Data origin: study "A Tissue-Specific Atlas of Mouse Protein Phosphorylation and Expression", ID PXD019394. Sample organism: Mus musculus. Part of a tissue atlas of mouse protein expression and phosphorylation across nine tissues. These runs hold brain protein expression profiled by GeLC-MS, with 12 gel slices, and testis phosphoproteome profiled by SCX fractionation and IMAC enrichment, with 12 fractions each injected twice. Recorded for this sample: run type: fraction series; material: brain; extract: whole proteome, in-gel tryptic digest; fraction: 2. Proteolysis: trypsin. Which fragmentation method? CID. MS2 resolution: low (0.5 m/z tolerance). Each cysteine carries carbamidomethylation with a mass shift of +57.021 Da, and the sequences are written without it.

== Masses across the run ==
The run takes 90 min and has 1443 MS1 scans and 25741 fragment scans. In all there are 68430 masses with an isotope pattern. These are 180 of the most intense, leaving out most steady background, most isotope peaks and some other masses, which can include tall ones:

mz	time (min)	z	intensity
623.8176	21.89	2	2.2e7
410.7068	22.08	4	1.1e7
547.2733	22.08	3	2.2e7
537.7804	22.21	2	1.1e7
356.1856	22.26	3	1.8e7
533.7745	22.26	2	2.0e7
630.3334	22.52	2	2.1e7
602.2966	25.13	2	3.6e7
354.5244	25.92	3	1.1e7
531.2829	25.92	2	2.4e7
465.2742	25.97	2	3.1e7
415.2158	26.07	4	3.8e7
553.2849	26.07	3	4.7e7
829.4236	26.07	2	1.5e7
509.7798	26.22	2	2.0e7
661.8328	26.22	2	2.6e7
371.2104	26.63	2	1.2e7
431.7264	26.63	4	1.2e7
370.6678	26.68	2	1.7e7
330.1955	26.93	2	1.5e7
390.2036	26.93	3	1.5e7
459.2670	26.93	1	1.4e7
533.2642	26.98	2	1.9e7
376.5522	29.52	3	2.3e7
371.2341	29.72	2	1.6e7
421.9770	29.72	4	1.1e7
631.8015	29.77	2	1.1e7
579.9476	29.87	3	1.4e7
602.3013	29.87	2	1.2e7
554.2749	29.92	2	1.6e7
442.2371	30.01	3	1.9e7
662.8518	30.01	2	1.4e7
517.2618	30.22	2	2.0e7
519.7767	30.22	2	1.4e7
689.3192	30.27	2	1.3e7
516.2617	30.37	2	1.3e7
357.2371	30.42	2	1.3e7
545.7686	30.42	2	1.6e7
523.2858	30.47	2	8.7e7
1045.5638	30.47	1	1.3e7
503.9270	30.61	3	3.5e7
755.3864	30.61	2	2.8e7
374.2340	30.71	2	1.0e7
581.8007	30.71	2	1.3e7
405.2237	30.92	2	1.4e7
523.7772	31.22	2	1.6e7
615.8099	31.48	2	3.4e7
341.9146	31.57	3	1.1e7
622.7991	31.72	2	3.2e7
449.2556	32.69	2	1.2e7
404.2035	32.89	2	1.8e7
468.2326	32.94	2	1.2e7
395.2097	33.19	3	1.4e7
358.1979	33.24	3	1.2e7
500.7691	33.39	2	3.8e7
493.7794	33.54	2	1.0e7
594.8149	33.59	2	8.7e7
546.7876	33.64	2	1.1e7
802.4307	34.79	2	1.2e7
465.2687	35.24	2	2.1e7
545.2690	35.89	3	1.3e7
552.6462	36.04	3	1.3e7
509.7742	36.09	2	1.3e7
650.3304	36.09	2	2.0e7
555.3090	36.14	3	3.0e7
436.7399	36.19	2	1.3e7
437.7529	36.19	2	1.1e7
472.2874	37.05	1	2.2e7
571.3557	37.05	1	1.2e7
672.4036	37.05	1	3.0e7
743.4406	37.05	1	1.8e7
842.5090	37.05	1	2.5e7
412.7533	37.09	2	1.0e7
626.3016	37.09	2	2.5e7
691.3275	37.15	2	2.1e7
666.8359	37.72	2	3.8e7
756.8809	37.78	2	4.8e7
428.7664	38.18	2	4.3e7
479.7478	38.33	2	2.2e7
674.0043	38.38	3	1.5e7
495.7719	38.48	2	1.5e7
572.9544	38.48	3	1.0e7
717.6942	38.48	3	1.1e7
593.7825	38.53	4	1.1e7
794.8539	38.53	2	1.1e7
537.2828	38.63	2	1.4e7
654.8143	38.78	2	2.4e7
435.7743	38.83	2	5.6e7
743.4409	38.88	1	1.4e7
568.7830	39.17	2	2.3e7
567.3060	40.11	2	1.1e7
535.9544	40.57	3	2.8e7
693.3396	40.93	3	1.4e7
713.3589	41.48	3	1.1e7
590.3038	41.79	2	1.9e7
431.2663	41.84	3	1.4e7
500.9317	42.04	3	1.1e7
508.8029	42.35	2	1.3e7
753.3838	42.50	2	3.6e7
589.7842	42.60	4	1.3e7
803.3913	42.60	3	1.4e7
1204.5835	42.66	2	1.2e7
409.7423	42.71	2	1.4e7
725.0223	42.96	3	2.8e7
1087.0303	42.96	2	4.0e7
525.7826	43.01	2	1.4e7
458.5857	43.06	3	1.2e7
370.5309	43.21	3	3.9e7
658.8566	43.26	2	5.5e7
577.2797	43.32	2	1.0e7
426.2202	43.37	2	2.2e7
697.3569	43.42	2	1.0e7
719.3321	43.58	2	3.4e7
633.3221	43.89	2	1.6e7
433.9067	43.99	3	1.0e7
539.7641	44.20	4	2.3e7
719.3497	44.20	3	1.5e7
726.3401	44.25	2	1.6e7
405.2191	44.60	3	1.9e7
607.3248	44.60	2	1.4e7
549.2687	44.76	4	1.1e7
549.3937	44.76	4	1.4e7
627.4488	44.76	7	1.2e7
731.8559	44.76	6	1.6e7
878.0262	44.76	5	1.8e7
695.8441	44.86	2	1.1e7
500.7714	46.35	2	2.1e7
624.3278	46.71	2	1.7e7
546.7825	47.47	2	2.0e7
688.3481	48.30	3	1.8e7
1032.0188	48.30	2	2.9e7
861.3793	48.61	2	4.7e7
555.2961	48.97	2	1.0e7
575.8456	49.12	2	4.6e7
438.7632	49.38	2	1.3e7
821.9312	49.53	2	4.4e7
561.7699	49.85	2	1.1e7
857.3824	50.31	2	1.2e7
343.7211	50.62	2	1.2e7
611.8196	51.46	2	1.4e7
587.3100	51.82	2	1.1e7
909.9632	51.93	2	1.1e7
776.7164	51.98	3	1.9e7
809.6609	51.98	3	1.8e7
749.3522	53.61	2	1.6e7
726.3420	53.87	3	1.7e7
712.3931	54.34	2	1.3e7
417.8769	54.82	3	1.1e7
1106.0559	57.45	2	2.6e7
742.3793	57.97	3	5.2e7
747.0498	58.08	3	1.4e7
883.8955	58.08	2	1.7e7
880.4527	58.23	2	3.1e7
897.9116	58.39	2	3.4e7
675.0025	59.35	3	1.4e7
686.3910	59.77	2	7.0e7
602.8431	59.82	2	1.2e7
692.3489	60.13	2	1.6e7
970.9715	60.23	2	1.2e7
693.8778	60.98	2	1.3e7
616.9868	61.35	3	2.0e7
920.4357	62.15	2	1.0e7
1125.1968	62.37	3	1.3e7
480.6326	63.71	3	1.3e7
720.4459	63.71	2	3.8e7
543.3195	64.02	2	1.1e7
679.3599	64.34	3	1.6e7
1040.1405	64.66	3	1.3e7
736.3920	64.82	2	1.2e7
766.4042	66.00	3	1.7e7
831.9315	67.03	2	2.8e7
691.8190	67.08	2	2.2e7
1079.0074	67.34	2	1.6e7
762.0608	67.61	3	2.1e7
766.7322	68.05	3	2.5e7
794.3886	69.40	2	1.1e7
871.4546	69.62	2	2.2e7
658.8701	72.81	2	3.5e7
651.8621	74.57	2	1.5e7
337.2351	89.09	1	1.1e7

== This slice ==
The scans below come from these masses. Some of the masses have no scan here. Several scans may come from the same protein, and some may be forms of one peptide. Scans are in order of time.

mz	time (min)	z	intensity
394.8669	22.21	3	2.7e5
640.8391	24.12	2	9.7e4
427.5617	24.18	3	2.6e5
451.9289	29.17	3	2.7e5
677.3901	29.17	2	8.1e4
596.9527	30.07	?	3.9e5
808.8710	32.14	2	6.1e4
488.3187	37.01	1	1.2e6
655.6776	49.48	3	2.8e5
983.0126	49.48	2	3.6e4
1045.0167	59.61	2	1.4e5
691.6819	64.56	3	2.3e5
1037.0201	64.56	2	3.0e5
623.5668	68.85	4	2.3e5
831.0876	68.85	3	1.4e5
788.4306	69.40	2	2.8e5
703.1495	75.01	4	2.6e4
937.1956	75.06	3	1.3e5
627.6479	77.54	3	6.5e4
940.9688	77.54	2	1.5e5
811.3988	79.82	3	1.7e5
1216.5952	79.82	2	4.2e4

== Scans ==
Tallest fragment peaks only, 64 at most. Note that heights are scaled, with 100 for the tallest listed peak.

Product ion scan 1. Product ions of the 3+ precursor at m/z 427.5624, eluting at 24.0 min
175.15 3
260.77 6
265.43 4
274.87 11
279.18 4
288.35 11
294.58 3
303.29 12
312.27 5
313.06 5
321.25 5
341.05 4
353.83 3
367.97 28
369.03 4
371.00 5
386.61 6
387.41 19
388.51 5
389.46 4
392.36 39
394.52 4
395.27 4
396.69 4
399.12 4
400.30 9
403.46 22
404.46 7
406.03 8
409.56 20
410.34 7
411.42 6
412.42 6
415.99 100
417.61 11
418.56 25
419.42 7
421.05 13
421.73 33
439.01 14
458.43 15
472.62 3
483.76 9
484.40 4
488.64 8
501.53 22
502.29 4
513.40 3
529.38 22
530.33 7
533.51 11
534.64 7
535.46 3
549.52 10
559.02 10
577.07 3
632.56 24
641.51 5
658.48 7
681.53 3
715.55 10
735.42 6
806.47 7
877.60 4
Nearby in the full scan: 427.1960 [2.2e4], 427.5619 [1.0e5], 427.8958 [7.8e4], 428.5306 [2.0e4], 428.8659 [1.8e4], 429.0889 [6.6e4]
Identified fragments: y1 = 175.15, y2 = 288.35, b6-H2O++ = 303.29, b6++ = 312.27, b7-H2O++ = 367.97, y3 = 387.41, y3 M+1 = 388.51, b8-H2O++ = 403.46, precursor-H2O+++ = 421.73, b9-H2O++ = 439.01, y4 = 458.43, y9++ = 483.76, y5 = 529.38, y5 M+1 = 530.33, y10++ = 533.51, y11++ = 577.07, y6-NH3 = 641.51, y6 = 658.48, y7 = 715.55, b7-NH3 = 735.42, b8-NH3 = 806.47
First choice: QSVNHGEAAVIR - secure, 99%
Source protein: Protein sidekick-2 (Sdk2, Q6V4S5)

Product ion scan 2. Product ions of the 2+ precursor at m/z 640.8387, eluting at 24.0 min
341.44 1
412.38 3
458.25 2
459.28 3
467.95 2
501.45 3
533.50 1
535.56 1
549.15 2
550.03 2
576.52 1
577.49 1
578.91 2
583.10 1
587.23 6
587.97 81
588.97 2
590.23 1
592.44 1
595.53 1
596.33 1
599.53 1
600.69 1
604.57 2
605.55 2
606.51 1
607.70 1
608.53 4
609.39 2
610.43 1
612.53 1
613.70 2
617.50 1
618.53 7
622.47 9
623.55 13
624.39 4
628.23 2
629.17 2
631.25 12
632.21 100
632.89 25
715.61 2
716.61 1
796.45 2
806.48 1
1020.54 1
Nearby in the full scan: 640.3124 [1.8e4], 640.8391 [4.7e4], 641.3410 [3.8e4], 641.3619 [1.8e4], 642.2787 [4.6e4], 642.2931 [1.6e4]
Identified fragments: b4-NH3 = 412.38, y4 = 458.25, b6-H2O = 605.55, b6-H2O M+1 = 606.51, b6 = 623.55, b6 M+1 = 624.39, precursor-H2O++ = 632.21, y7 = 715.61, y7 M+1 = 716.61
First choice: QSVNHGEAAVIR - probable, 90%
Source protein: Protein sidekick-2 (Sdk2, Q6V4S5)

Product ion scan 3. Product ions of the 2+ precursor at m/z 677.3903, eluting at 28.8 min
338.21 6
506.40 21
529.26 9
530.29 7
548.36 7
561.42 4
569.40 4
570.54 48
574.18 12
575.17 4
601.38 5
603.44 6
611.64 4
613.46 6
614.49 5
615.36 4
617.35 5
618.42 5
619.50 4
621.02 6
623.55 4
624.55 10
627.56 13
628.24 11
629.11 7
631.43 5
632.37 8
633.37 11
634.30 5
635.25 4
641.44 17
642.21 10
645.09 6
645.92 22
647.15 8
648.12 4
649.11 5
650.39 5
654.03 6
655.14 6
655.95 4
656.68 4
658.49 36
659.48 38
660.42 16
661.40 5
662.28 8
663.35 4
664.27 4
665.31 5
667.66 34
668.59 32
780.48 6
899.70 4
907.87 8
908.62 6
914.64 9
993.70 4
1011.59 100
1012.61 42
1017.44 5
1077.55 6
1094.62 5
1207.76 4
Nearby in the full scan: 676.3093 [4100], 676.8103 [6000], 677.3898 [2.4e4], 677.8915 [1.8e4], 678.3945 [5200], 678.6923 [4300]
Identified fragments: y9++ = 506.40, y10++ = 570.54, y5 = 574.18, y5 M+1 = 575.17, y11++ = 621.02, b6 = 665.31, b7 = 780.48, y8 = 914.64, y9-H2O = 993.70, y9 = 1011.59, y9 M+1 = 1012.61, b10-NH3 = 1077.55, b10 = 1094.62, b11 = 1207.76
First choice: ITKPPQDQSVIK - secure, 99%
Source protein: Protein sidekick-2 (Sdk2, Q6V4S5)

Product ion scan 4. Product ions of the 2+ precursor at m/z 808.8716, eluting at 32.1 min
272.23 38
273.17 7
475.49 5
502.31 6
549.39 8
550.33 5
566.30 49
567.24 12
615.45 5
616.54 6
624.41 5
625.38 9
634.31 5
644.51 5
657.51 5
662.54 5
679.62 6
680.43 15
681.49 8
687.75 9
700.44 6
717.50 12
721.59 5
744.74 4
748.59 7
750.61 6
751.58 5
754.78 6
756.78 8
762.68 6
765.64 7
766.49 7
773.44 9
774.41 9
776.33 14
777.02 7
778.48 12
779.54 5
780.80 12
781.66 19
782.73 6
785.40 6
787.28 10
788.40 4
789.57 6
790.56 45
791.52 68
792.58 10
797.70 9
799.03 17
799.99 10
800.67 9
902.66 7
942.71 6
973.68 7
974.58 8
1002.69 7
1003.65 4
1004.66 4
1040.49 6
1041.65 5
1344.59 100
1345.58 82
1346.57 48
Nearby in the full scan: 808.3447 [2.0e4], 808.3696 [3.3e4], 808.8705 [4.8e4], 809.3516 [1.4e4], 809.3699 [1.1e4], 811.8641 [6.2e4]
Identified fragments: y2 = 272.23, y5 = 625.38, y7 = 781.66, y7 M+1 = 782.73, b10-H2O = 973.68, b10-NH3 = 974.58, y9 = 1040.49, y9 M+1 = 1041.65, b13 = 1344.59, b13 M+1 = 1345.58
First choice: GTQASMVCGVTHDPR at M+1 - probable, 95%
Source protein: Protein sidekick-2 (Sdk2, Q6V4S5)

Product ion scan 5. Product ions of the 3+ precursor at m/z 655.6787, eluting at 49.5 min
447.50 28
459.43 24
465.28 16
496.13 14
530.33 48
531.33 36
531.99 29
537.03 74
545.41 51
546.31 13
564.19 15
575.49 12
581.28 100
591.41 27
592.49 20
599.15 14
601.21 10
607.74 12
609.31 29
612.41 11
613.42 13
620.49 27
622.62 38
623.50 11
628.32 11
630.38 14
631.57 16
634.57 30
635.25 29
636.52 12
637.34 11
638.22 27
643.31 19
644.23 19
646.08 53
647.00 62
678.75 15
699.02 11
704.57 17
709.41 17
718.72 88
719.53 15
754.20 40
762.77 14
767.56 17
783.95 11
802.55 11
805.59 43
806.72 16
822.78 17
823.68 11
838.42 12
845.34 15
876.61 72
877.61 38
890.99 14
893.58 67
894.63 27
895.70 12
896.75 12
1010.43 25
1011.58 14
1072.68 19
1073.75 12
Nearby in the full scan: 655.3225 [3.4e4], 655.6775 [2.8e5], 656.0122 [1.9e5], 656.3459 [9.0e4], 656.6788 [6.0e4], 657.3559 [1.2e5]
Identified fragments: b4 = 459.43, b9++ = 496.13, b5 = 530.33, y10++ = 537.03, b10++ = 545.41, y16+++ or b11++ = 581.28, y5 = 591.41, b12-H2O++ = 622.62, b12++ = 631.57, y6 = 704.57, y13++ = 718.72, y14++ = 754.20, y7 = 805.59, y7 M+1 = 806.72, y15++ or b16-H2O++ = 822.78, y8 = 876.61, y8 M+1 = 877.61, b8 = 893.58, b8 M+1 = 894.63, y10 = 1072.68, y10 M+1 = 1073.75
First choice: (pyro)-QLPHAPEHPVATLSTVER - secure, 99%
Source protein: Protein sidekick-2 (Sdk2, Q6V4S5)

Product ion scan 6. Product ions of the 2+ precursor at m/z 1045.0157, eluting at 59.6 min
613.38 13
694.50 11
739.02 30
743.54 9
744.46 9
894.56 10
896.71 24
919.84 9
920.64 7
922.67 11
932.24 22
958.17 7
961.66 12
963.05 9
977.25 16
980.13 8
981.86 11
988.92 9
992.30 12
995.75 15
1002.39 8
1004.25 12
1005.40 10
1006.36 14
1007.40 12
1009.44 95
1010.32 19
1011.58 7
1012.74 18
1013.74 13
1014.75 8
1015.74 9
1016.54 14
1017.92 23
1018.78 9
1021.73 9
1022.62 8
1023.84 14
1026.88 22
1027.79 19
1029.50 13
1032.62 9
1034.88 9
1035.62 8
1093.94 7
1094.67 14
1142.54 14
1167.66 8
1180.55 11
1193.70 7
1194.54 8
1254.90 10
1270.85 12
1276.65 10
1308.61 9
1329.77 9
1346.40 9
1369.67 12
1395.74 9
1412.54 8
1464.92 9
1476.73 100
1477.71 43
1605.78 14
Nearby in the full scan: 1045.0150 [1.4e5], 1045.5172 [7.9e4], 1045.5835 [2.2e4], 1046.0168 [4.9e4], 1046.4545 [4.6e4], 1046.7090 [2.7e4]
Identified fragments: b5 = 613.38, y6 = 694.50, y13++ = 739.02, y15++ = 896.71, y8 = 922.67, y16++ = 932.24, b10 = 1167.66, y10 = 1180.55, y11 = 1308.61, b12 = 1395.74, y13 = 1476.73, y13 M+1 = 1477.71, y14 = 1605.78
First choice: LIAWEPAQEEEVTM(ox)VTAR - secure, 99%
Source protein: Protein sidekick-2 (Sdk2, Q6V4S5)

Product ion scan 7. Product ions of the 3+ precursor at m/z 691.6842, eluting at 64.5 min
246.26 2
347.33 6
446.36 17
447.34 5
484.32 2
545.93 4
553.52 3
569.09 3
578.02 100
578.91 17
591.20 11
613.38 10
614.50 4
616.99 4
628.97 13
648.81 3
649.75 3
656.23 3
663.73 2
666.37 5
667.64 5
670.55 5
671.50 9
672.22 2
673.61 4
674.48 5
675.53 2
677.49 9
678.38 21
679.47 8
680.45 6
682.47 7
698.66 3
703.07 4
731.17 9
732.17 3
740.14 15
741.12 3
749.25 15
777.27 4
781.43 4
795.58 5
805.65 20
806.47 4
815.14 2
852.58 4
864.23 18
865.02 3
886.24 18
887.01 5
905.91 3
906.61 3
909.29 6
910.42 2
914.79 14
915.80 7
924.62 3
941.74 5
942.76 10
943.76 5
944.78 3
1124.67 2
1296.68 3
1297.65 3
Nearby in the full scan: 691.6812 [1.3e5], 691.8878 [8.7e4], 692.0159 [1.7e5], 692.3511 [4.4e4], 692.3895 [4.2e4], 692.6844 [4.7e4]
Against scan 6, the neutral mass is about 15.99 Da lighter. The peaks in common include that scan's b5. Moved by the same mass, divided by the ion's charge: scan 6's y6 to 678.38, y8 to 906.61, y13++ to 731.17.
Identified fragments: y2 = 246.26, y3 = 347.33, y4 = 446.36, y4 M+1 = 447.34, b4 = 484.32, b5 = 613.38, b5 M+1 = 614.50, b11++ = 648.81, y6 = 678.38, y6 M+1 = 679.47, y13++ = 731.17, b13-H2O++ = 740.14, b13++ = 749.25, b7 = 781.43, y14++ = 795.58, b14-H2O++ = 805.65, b15++ = 864.23, y8 = 906.61, b16++ = 914.79, b11 = 1296.68
First choice: LIAWEPAQEEEVTMVTAR - secure, 99%
Source protein: Protein sidekick-2 (Sdk2, Q6V4S5)

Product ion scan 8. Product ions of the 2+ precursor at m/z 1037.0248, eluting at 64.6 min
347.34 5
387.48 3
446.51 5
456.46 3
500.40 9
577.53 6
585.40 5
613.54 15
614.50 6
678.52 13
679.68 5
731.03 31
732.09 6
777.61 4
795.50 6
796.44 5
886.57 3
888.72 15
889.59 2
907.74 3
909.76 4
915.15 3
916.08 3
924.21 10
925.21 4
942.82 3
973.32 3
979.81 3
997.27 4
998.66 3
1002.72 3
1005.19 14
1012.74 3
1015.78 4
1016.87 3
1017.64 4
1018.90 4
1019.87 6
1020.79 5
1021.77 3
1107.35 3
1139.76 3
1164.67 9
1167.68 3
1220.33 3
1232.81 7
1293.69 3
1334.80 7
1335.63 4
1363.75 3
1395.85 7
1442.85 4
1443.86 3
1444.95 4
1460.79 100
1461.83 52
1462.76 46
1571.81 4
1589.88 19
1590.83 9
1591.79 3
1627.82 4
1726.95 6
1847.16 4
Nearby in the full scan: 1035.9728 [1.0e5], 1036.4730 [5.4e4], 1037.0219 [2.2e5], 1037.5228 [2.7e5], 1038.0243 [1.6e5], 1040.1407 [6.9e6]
The same neutral mass as scan 7, in a different charge state and at about the same time. The peaks in common include that scan's b5, y3, y4, y6, y13++ and y14++.
Identified fragments: y3 = 347.34, y4 = 446.51, a4 = 456.46, y5 = 577.53, a5 = 585.40, b5 = 613.54, b5 M+1 = 614.50, y6 = 678.52, y6 M+1 = 679.68, y13++ = 731.03, y7 = 777.61, y14++ = 795.50, y15++ = 888.72, y16++ = 924.21, y9-H2O = 1017.64, a10 = 1139.76, y10 = 1164.67, b10 = 1167.68, y12 = 1363.75, b12 = 1395.85, y13-H2O = 1442.85, y13 = 1460.79, y13 M+1 = 1461.83, y14-H2O = 1571.81, y14 = 1589.88, y14 M+1 = 1590.83, b14 = 1627.82, b15 = 1726.95
First choice: LIAWEPAQEEEVTMVTAR - secure, 99%
Source protein: Protein sidekick-2 (Sdk2, Q6V4S5)

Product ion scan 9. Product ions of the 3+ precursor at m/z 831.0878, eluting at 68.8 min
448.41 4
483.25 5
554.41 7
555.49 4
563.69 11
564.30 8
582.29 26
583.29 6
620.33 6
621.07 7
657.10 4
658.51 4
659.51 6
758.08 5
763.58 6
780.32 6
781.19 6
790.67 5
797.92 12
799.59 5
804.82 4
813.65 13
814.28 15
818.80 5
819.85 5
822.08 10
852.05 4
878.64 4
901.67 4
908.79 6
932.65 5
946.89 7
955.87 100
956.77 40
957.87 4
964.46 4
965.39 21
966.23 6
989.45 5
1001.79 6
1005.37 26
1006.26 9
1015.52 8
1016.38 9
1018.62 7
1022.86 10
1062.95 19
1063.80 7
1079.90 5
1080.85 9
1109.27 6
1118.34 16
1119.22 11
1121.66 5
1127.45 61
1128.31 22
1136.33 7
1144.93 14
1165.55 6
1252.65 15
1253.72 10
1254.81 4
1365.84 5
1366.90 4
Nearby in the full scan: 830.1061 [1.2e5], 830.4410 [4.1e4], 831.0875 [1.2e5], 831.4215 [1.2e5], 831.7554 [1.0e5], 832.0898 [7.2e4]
Identified fragments: y4 = 448.41, b4 = 483.25, b11++ = 563.69, b5 = 582.29, b12++ = 620.33, y6-H2O = 658.51, b16++ = 852.05, y16++ = 878.64, b9 = 932.65, y18++ = 955.87, b18++ = 965.39, b10 = 989.45, y19++ = 1005.37, y9 = 1018.62, b19++ = 1022.86, y20++ = 1062.95, y21-H2O++ = 1118.34, y21++ = 1127.45, y10 = 1165.55, y11 = 1252.65, y11 M+1 = 1253.72, y12 = 1365.84, y12 M+1 = 1366.90
First choice: THEDVPGPVGHLSFNDILDTSLK - secure, 99%
Source protein: Protein sidekick-2 (Sdk2, Q6V4S5)

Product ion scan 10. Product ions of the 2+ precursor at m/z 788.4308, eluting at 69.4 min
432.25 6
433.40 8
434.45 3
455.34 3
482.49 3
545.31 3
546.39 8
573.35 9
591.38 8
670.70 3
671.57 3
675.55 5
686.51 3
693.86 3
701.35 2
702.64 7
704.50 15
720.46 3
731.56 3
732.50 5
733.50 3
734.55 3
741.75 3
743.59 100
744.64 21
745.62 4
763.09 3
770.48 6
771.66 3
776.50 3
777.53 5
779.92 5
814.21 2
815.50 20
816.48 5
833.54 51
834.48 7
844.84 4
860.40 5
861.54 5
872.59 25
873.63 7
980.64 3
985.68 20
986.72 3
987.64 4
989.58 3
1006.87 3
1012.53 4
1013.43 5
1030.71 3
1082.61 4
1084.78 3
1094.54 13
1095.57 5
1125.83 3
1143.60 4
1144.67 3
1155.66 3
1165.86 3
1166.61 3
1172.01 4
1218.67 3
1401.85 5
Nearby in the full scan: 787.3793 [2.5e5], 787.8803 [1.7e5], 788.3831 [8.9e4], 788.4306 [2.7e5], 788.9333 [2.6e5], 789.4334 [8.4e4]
Identified fragments: b6-H2O = 573.35, b6 = 591.38, b7-H2O = 686.51, b7 = 704.50, y6 = 743.59, y6 M+1 = 744.64, b8-H2O = 815.50, b8-H2O M+1 = 816.48, b8 = 833.54, b8 M+1 = 834.48, y7 = 872.59, y7 M+1 = 873.63, y8 = 985.68, y8 M+1 = 986.72, y9 = 1084.78, b11 = 1155.66, b13 = 1401.85
First choice: GAYLSVLEPPQFVR - secure, 99%
Source protein: Protein sidekick-2 (Sdk2, Q6V4S5)

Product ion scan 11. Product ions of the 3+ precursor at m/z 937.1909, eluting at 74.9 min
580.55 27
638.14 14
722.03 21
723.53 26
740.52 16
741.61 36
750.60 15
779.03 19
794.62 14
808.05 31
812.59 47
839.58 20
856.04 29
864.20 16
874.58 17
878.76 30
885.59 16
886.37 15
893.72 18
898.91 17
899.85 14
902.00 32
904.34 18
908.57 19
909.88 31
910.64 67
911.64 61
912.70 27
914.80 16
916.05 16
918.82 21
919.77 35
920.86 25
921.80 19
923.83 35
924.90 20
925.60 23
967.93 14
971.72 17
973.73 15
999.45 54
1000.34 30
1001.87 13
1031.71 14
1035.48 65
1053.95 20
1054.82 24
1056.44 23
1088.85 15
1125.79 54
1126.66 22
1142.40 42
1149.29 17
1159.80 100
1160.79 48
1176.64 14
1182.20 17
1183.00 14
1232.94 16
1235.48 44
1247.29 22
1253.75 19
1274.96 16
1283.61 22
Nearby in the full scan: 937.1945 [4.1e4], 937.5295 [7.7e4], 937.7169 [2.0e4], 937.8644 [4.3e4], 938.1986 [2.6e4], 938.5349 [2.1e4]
Identified fragments: y12++ = 638.14, y14++ = 722.03, b7-H2O = 723.53, b7 = 741.61, y15++ = 750.60, y16++ = 779.03, b8-H2O = 794.62, b8 = 812.59, b18++ = 874.58, y8 = 878.76, y18++ = 885.59, b9-H2O = 893.72, y20++ = 999.45, y21++ = 1035.48, y23++ = 1142.40, y11 = 1159.80, y11 M+1 = 1160.79, b25++ = 1235.48, y25++ = 1247.29, b12 = 1253.75, y12 = 1274.96
First choice: TSQPITLAVENVGGPADPIAPTIIIPPK - probable, 90%
Source protein: Protein sidekick-2 (Sdk2, Q6V4S5)

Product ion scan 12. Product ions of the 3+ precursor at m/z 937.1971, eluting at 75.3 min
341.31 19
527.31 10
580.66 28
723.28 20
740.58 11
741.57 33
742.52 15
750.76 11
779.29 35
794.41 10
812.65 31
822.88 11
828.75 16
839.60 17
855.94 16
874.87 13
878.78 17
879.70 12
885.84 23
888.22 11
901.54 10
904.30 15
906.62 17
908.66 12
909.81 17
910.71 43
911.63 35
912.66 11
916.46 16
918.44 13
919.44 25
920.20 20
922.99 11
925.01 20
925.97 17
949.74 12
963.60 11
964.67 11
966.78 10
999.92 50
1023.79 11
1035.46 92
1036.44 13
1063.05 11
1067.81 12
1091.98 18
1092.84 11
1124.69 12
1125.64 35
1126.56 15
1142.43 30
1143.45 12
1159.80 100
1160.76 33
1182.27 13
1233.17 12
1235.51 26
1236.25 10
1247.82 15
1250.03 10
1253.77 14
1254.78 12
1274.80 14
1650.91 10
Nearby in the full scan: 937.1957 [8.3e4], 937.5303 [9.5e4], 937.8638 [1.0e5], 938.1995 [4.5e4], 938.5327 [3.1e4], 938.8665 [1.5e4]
Same precursor as scan 11 and at about the same time. Shared peaks include scan 11's y11, y12, y15++, y16++, y18++, y20++, y21++ and y23++.
Identified fragments: y3 = 341.31, b5 = 527.31, y11++ = 580.66, b7 = 741.57, b7 M+1 = 742.52, y15++ = 750.76, y16++ = 779.29, b8 = 812.65, y17++ = 828.75, b18++ = 874.87, y8 = 878.78, y8 M+1 = 879.70, y18++ = 885.84, y9 = 949.74, b20++ = 966.78, y20++ = 999.92, y21++ = 1035.46, y22++ = 1091.98, y23++ = 1142.43, y11 = 1159.80, y11 M+1 = 1160.76, b25++ = 1235.51, b12 = 1253.77, b12 M+1 = 1254.78, y12 = 1274.80, b17 = 1650.91
First choice: TSQPITLAVENVGGPADPIAPTIIIPPK - secure, 99%
Source protein: Protein sidekick-2 (Sdk2, Q6V4S5)

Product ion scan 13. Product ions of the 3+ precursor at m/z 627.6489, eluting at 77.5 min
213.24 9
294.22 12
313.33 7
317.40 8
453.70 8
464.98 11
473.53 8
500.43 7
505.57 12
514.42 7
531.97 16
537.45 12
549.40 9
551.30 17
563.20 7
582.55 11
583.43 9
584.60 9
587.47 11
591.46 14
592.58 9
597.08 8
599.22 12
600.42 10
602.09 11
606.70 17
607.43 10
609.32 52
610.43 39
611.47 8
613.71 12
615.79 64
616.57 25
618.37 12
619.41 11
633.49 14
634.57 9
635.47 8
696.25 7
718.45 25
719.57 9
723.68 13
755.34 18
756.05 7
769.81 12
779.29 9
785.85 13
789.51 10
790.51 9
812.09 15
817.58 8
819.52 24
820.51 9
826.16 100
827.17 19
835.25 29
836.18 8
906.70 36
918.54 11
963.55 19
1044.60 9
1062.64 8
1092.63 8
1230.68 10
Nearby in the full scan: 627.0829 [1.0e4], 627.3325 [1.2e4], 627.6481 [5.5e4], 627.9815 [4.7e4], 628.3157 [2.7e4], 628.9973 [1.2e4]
Identified fragments: b2 = 213.24, y2 = 294.22, y5++ = 317.40, y7++ = 453.70, b10++ = 531.97, y10++ = 582.55, b5 = 587.47, b11-H2O++ = 615.79, y5 = 633.49, b6 = 718.45, b6 M+1 = 719.57, b7 = 789.51, y6 = 819.52, y6 M+1 = 820.51, y14-H2O++ = 826.16, y14++ = 835.25, y7 = 906.70, b8 = 918.54, y8 = 963.55, b10-H2O = 1044.60, b10 = 1062.64, y9 = 1092.63, b11-H2O = 1230.68
First choice: LVLTCMAEGSWPLEFK - secure, 99%
Source protein: Protein sidekick-2 (Sdk2, Q6V4S5)

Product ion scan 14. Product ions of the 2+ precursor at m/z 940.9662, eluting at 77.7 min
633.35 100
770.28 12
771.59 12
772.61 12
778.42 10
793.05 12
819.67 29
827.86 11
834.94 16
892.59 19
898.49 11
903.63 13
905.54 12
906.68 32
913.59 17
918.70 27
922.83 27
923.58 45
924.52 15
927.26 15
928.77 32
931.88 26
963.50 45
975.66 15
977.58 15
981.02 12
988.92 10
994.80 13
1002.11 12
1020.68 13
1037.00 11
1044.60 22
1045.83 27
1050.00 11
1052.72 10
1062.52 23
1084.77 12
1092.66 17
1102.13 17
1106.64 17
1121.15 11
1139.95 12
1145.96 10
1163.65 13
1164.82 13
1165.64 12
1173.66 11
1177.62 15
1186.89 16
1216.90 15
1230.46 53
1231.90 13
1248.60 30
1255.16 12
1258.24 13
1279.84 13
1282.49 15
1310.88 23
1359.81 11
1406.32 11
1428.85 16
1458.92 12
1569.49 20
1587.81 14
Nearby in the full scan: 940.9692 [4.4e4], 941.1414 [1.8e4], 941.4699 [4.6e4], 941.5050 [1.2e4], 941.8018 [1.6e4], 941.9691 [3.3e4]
The same neutral mass as scan 13, in a different charge state and at about the same time. The peaks in common include that scan's b8, b10, y5, y6, y7, y8, y9 and y14++.
Identified fragments: y5 = 633.35, b7-H2O = 771.59, y13++ = 778.42, y6 = 819.67, y14++ = 834.94, y7 = 906.68, b8 = 918.70, precursor-H2O++ = 931.88, y8 = 963.50, b9 = 975.66, b10-H2O = 1044.60, b10 = 1062.52, y9 = 1092.66, y10 = 1163.65, b11 = 1248.60, b13 = 1458.92, b14 = 1587.81
First choice: LVLTCMAEGSWPLEFK - secure, 99%
Source protein: Protein sidekick-2 (Sdk2, Q6V4S5)

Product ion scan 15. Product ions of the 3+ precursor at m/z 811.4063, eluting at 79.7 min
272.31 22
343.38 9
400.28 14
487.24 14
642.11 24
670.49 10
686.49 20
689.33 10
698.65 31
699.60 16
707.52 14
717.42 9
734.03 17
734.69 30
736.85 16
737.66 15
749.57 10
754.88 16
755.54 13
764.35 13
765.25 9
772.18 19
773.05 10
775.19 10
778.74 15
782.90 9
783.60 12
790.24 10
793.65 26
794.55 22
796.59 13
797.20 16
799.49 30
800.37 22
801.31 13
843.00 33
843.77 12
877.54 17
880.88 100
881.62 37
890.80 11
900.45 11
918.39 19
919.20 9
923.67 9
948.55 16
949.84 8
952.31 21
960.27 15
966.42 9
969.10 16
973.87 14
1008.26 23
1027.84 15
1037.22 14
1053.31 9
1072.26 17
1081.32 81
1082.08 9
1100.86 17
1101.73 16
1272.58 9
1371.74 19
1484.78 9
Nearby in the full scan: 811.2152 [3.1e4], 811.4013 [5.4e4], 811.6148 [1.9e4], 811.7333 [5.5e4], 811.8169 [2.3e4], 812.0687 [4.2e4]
Identified fragments: y2 = 272.31, y3 = 343.38, y4 = 400.28, y5 = 487.24, b7 = 670.49, b14++ = 686.49, y7 = 717.42, b15-H2O++ = 734.03, a8 = 755.54, b16++ = 778.74, b8 = 783.60, y8 = 877.54, y17++ or b9-NH3 = 881.62, y9 = 948.55, b20-H2O++ = 1008.26, b22-H2O++ = 1072.26, b22++ = 1081.32, b13 = 1272.58, b14 = 1371.74, b15 = 1484.78
First choice: GPLDSTVIDGMSVVLACETSGAPR - probable, 90%
Source protein: Protein sidekick-2 (Sdk2, Q6V4S5)

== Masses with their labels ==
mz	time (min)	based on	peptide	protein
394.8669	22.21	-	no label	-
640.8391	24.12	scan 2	QSVNHGEAAVIR	Sdk2
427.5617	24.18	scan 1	QSVNHGEAAVIR	Sdk2
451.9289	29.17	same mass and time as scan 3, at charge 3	ITKPPQDQSVIK	Sdk2
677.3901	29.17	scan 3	ITKPPQDQSVIK	Sdk2
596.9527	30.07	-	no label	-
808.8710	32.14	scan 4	GTQASMVCGVTHDPR at M+1	Sdk2
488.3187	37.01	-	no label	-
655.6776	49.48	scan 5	(pyro)-QLPHAPEHPVATLSTVER	Sdk2
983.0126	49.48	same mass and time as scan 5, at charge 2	(pyro)-QLPHAPEHPVATLSTVER	Sdk2
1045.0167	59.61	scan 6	LIAWEPAQEEEVTM(ox)VTAR	Sdk2
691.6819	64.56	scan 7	LIAWEPAQEEEVTMVTAR	Sdk2
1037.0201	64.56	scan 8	LIAWEPAQEEEVTMVTAR	Sdk2
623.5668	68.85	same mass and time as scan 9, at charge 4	THEDVPGPVGHLSFNDILDTSLK	Sdk2
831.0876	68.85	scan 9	THEDVPGPVGHLSFNDILDTSLK	Sdk2
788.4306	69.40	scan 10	GAYLSVLEPPQFVR	Sdk2
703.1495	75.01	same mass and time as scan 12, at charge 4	TSQPITLAVENVGGPADPIAPTIIIPPK	Sdk2
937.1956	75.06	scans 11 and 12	TSQPITLAVENVGGPADPIAPTIIIPPK	Sdk2
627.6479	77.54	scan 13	LVLTCMAEGSWPLEFK	Sdk2
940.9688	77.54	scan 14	LVLTCMAEGSWPLEFK	Sdk2
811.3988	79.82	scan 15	GPLDSTVIDGMSVVLACETSGAPR	Sdk2
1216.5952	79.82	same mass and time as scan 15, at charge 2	GPLDSTVIDGMSVVLACETSGAPR	Sdk2

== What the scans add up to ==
- Scans 1, 2, 3, 4, 5, 6, 7, 8, 9, 10, 11, 12, 13, 14 and 15: 10 peptides of Protein sidekick-2 (Sdk2, Q6V4S5). These scans cover residues 48-63, 126-137, 199-226, 303-316, 411-434, 502-528, 592-609, 833-850 and 894-916 of its 2176 residues.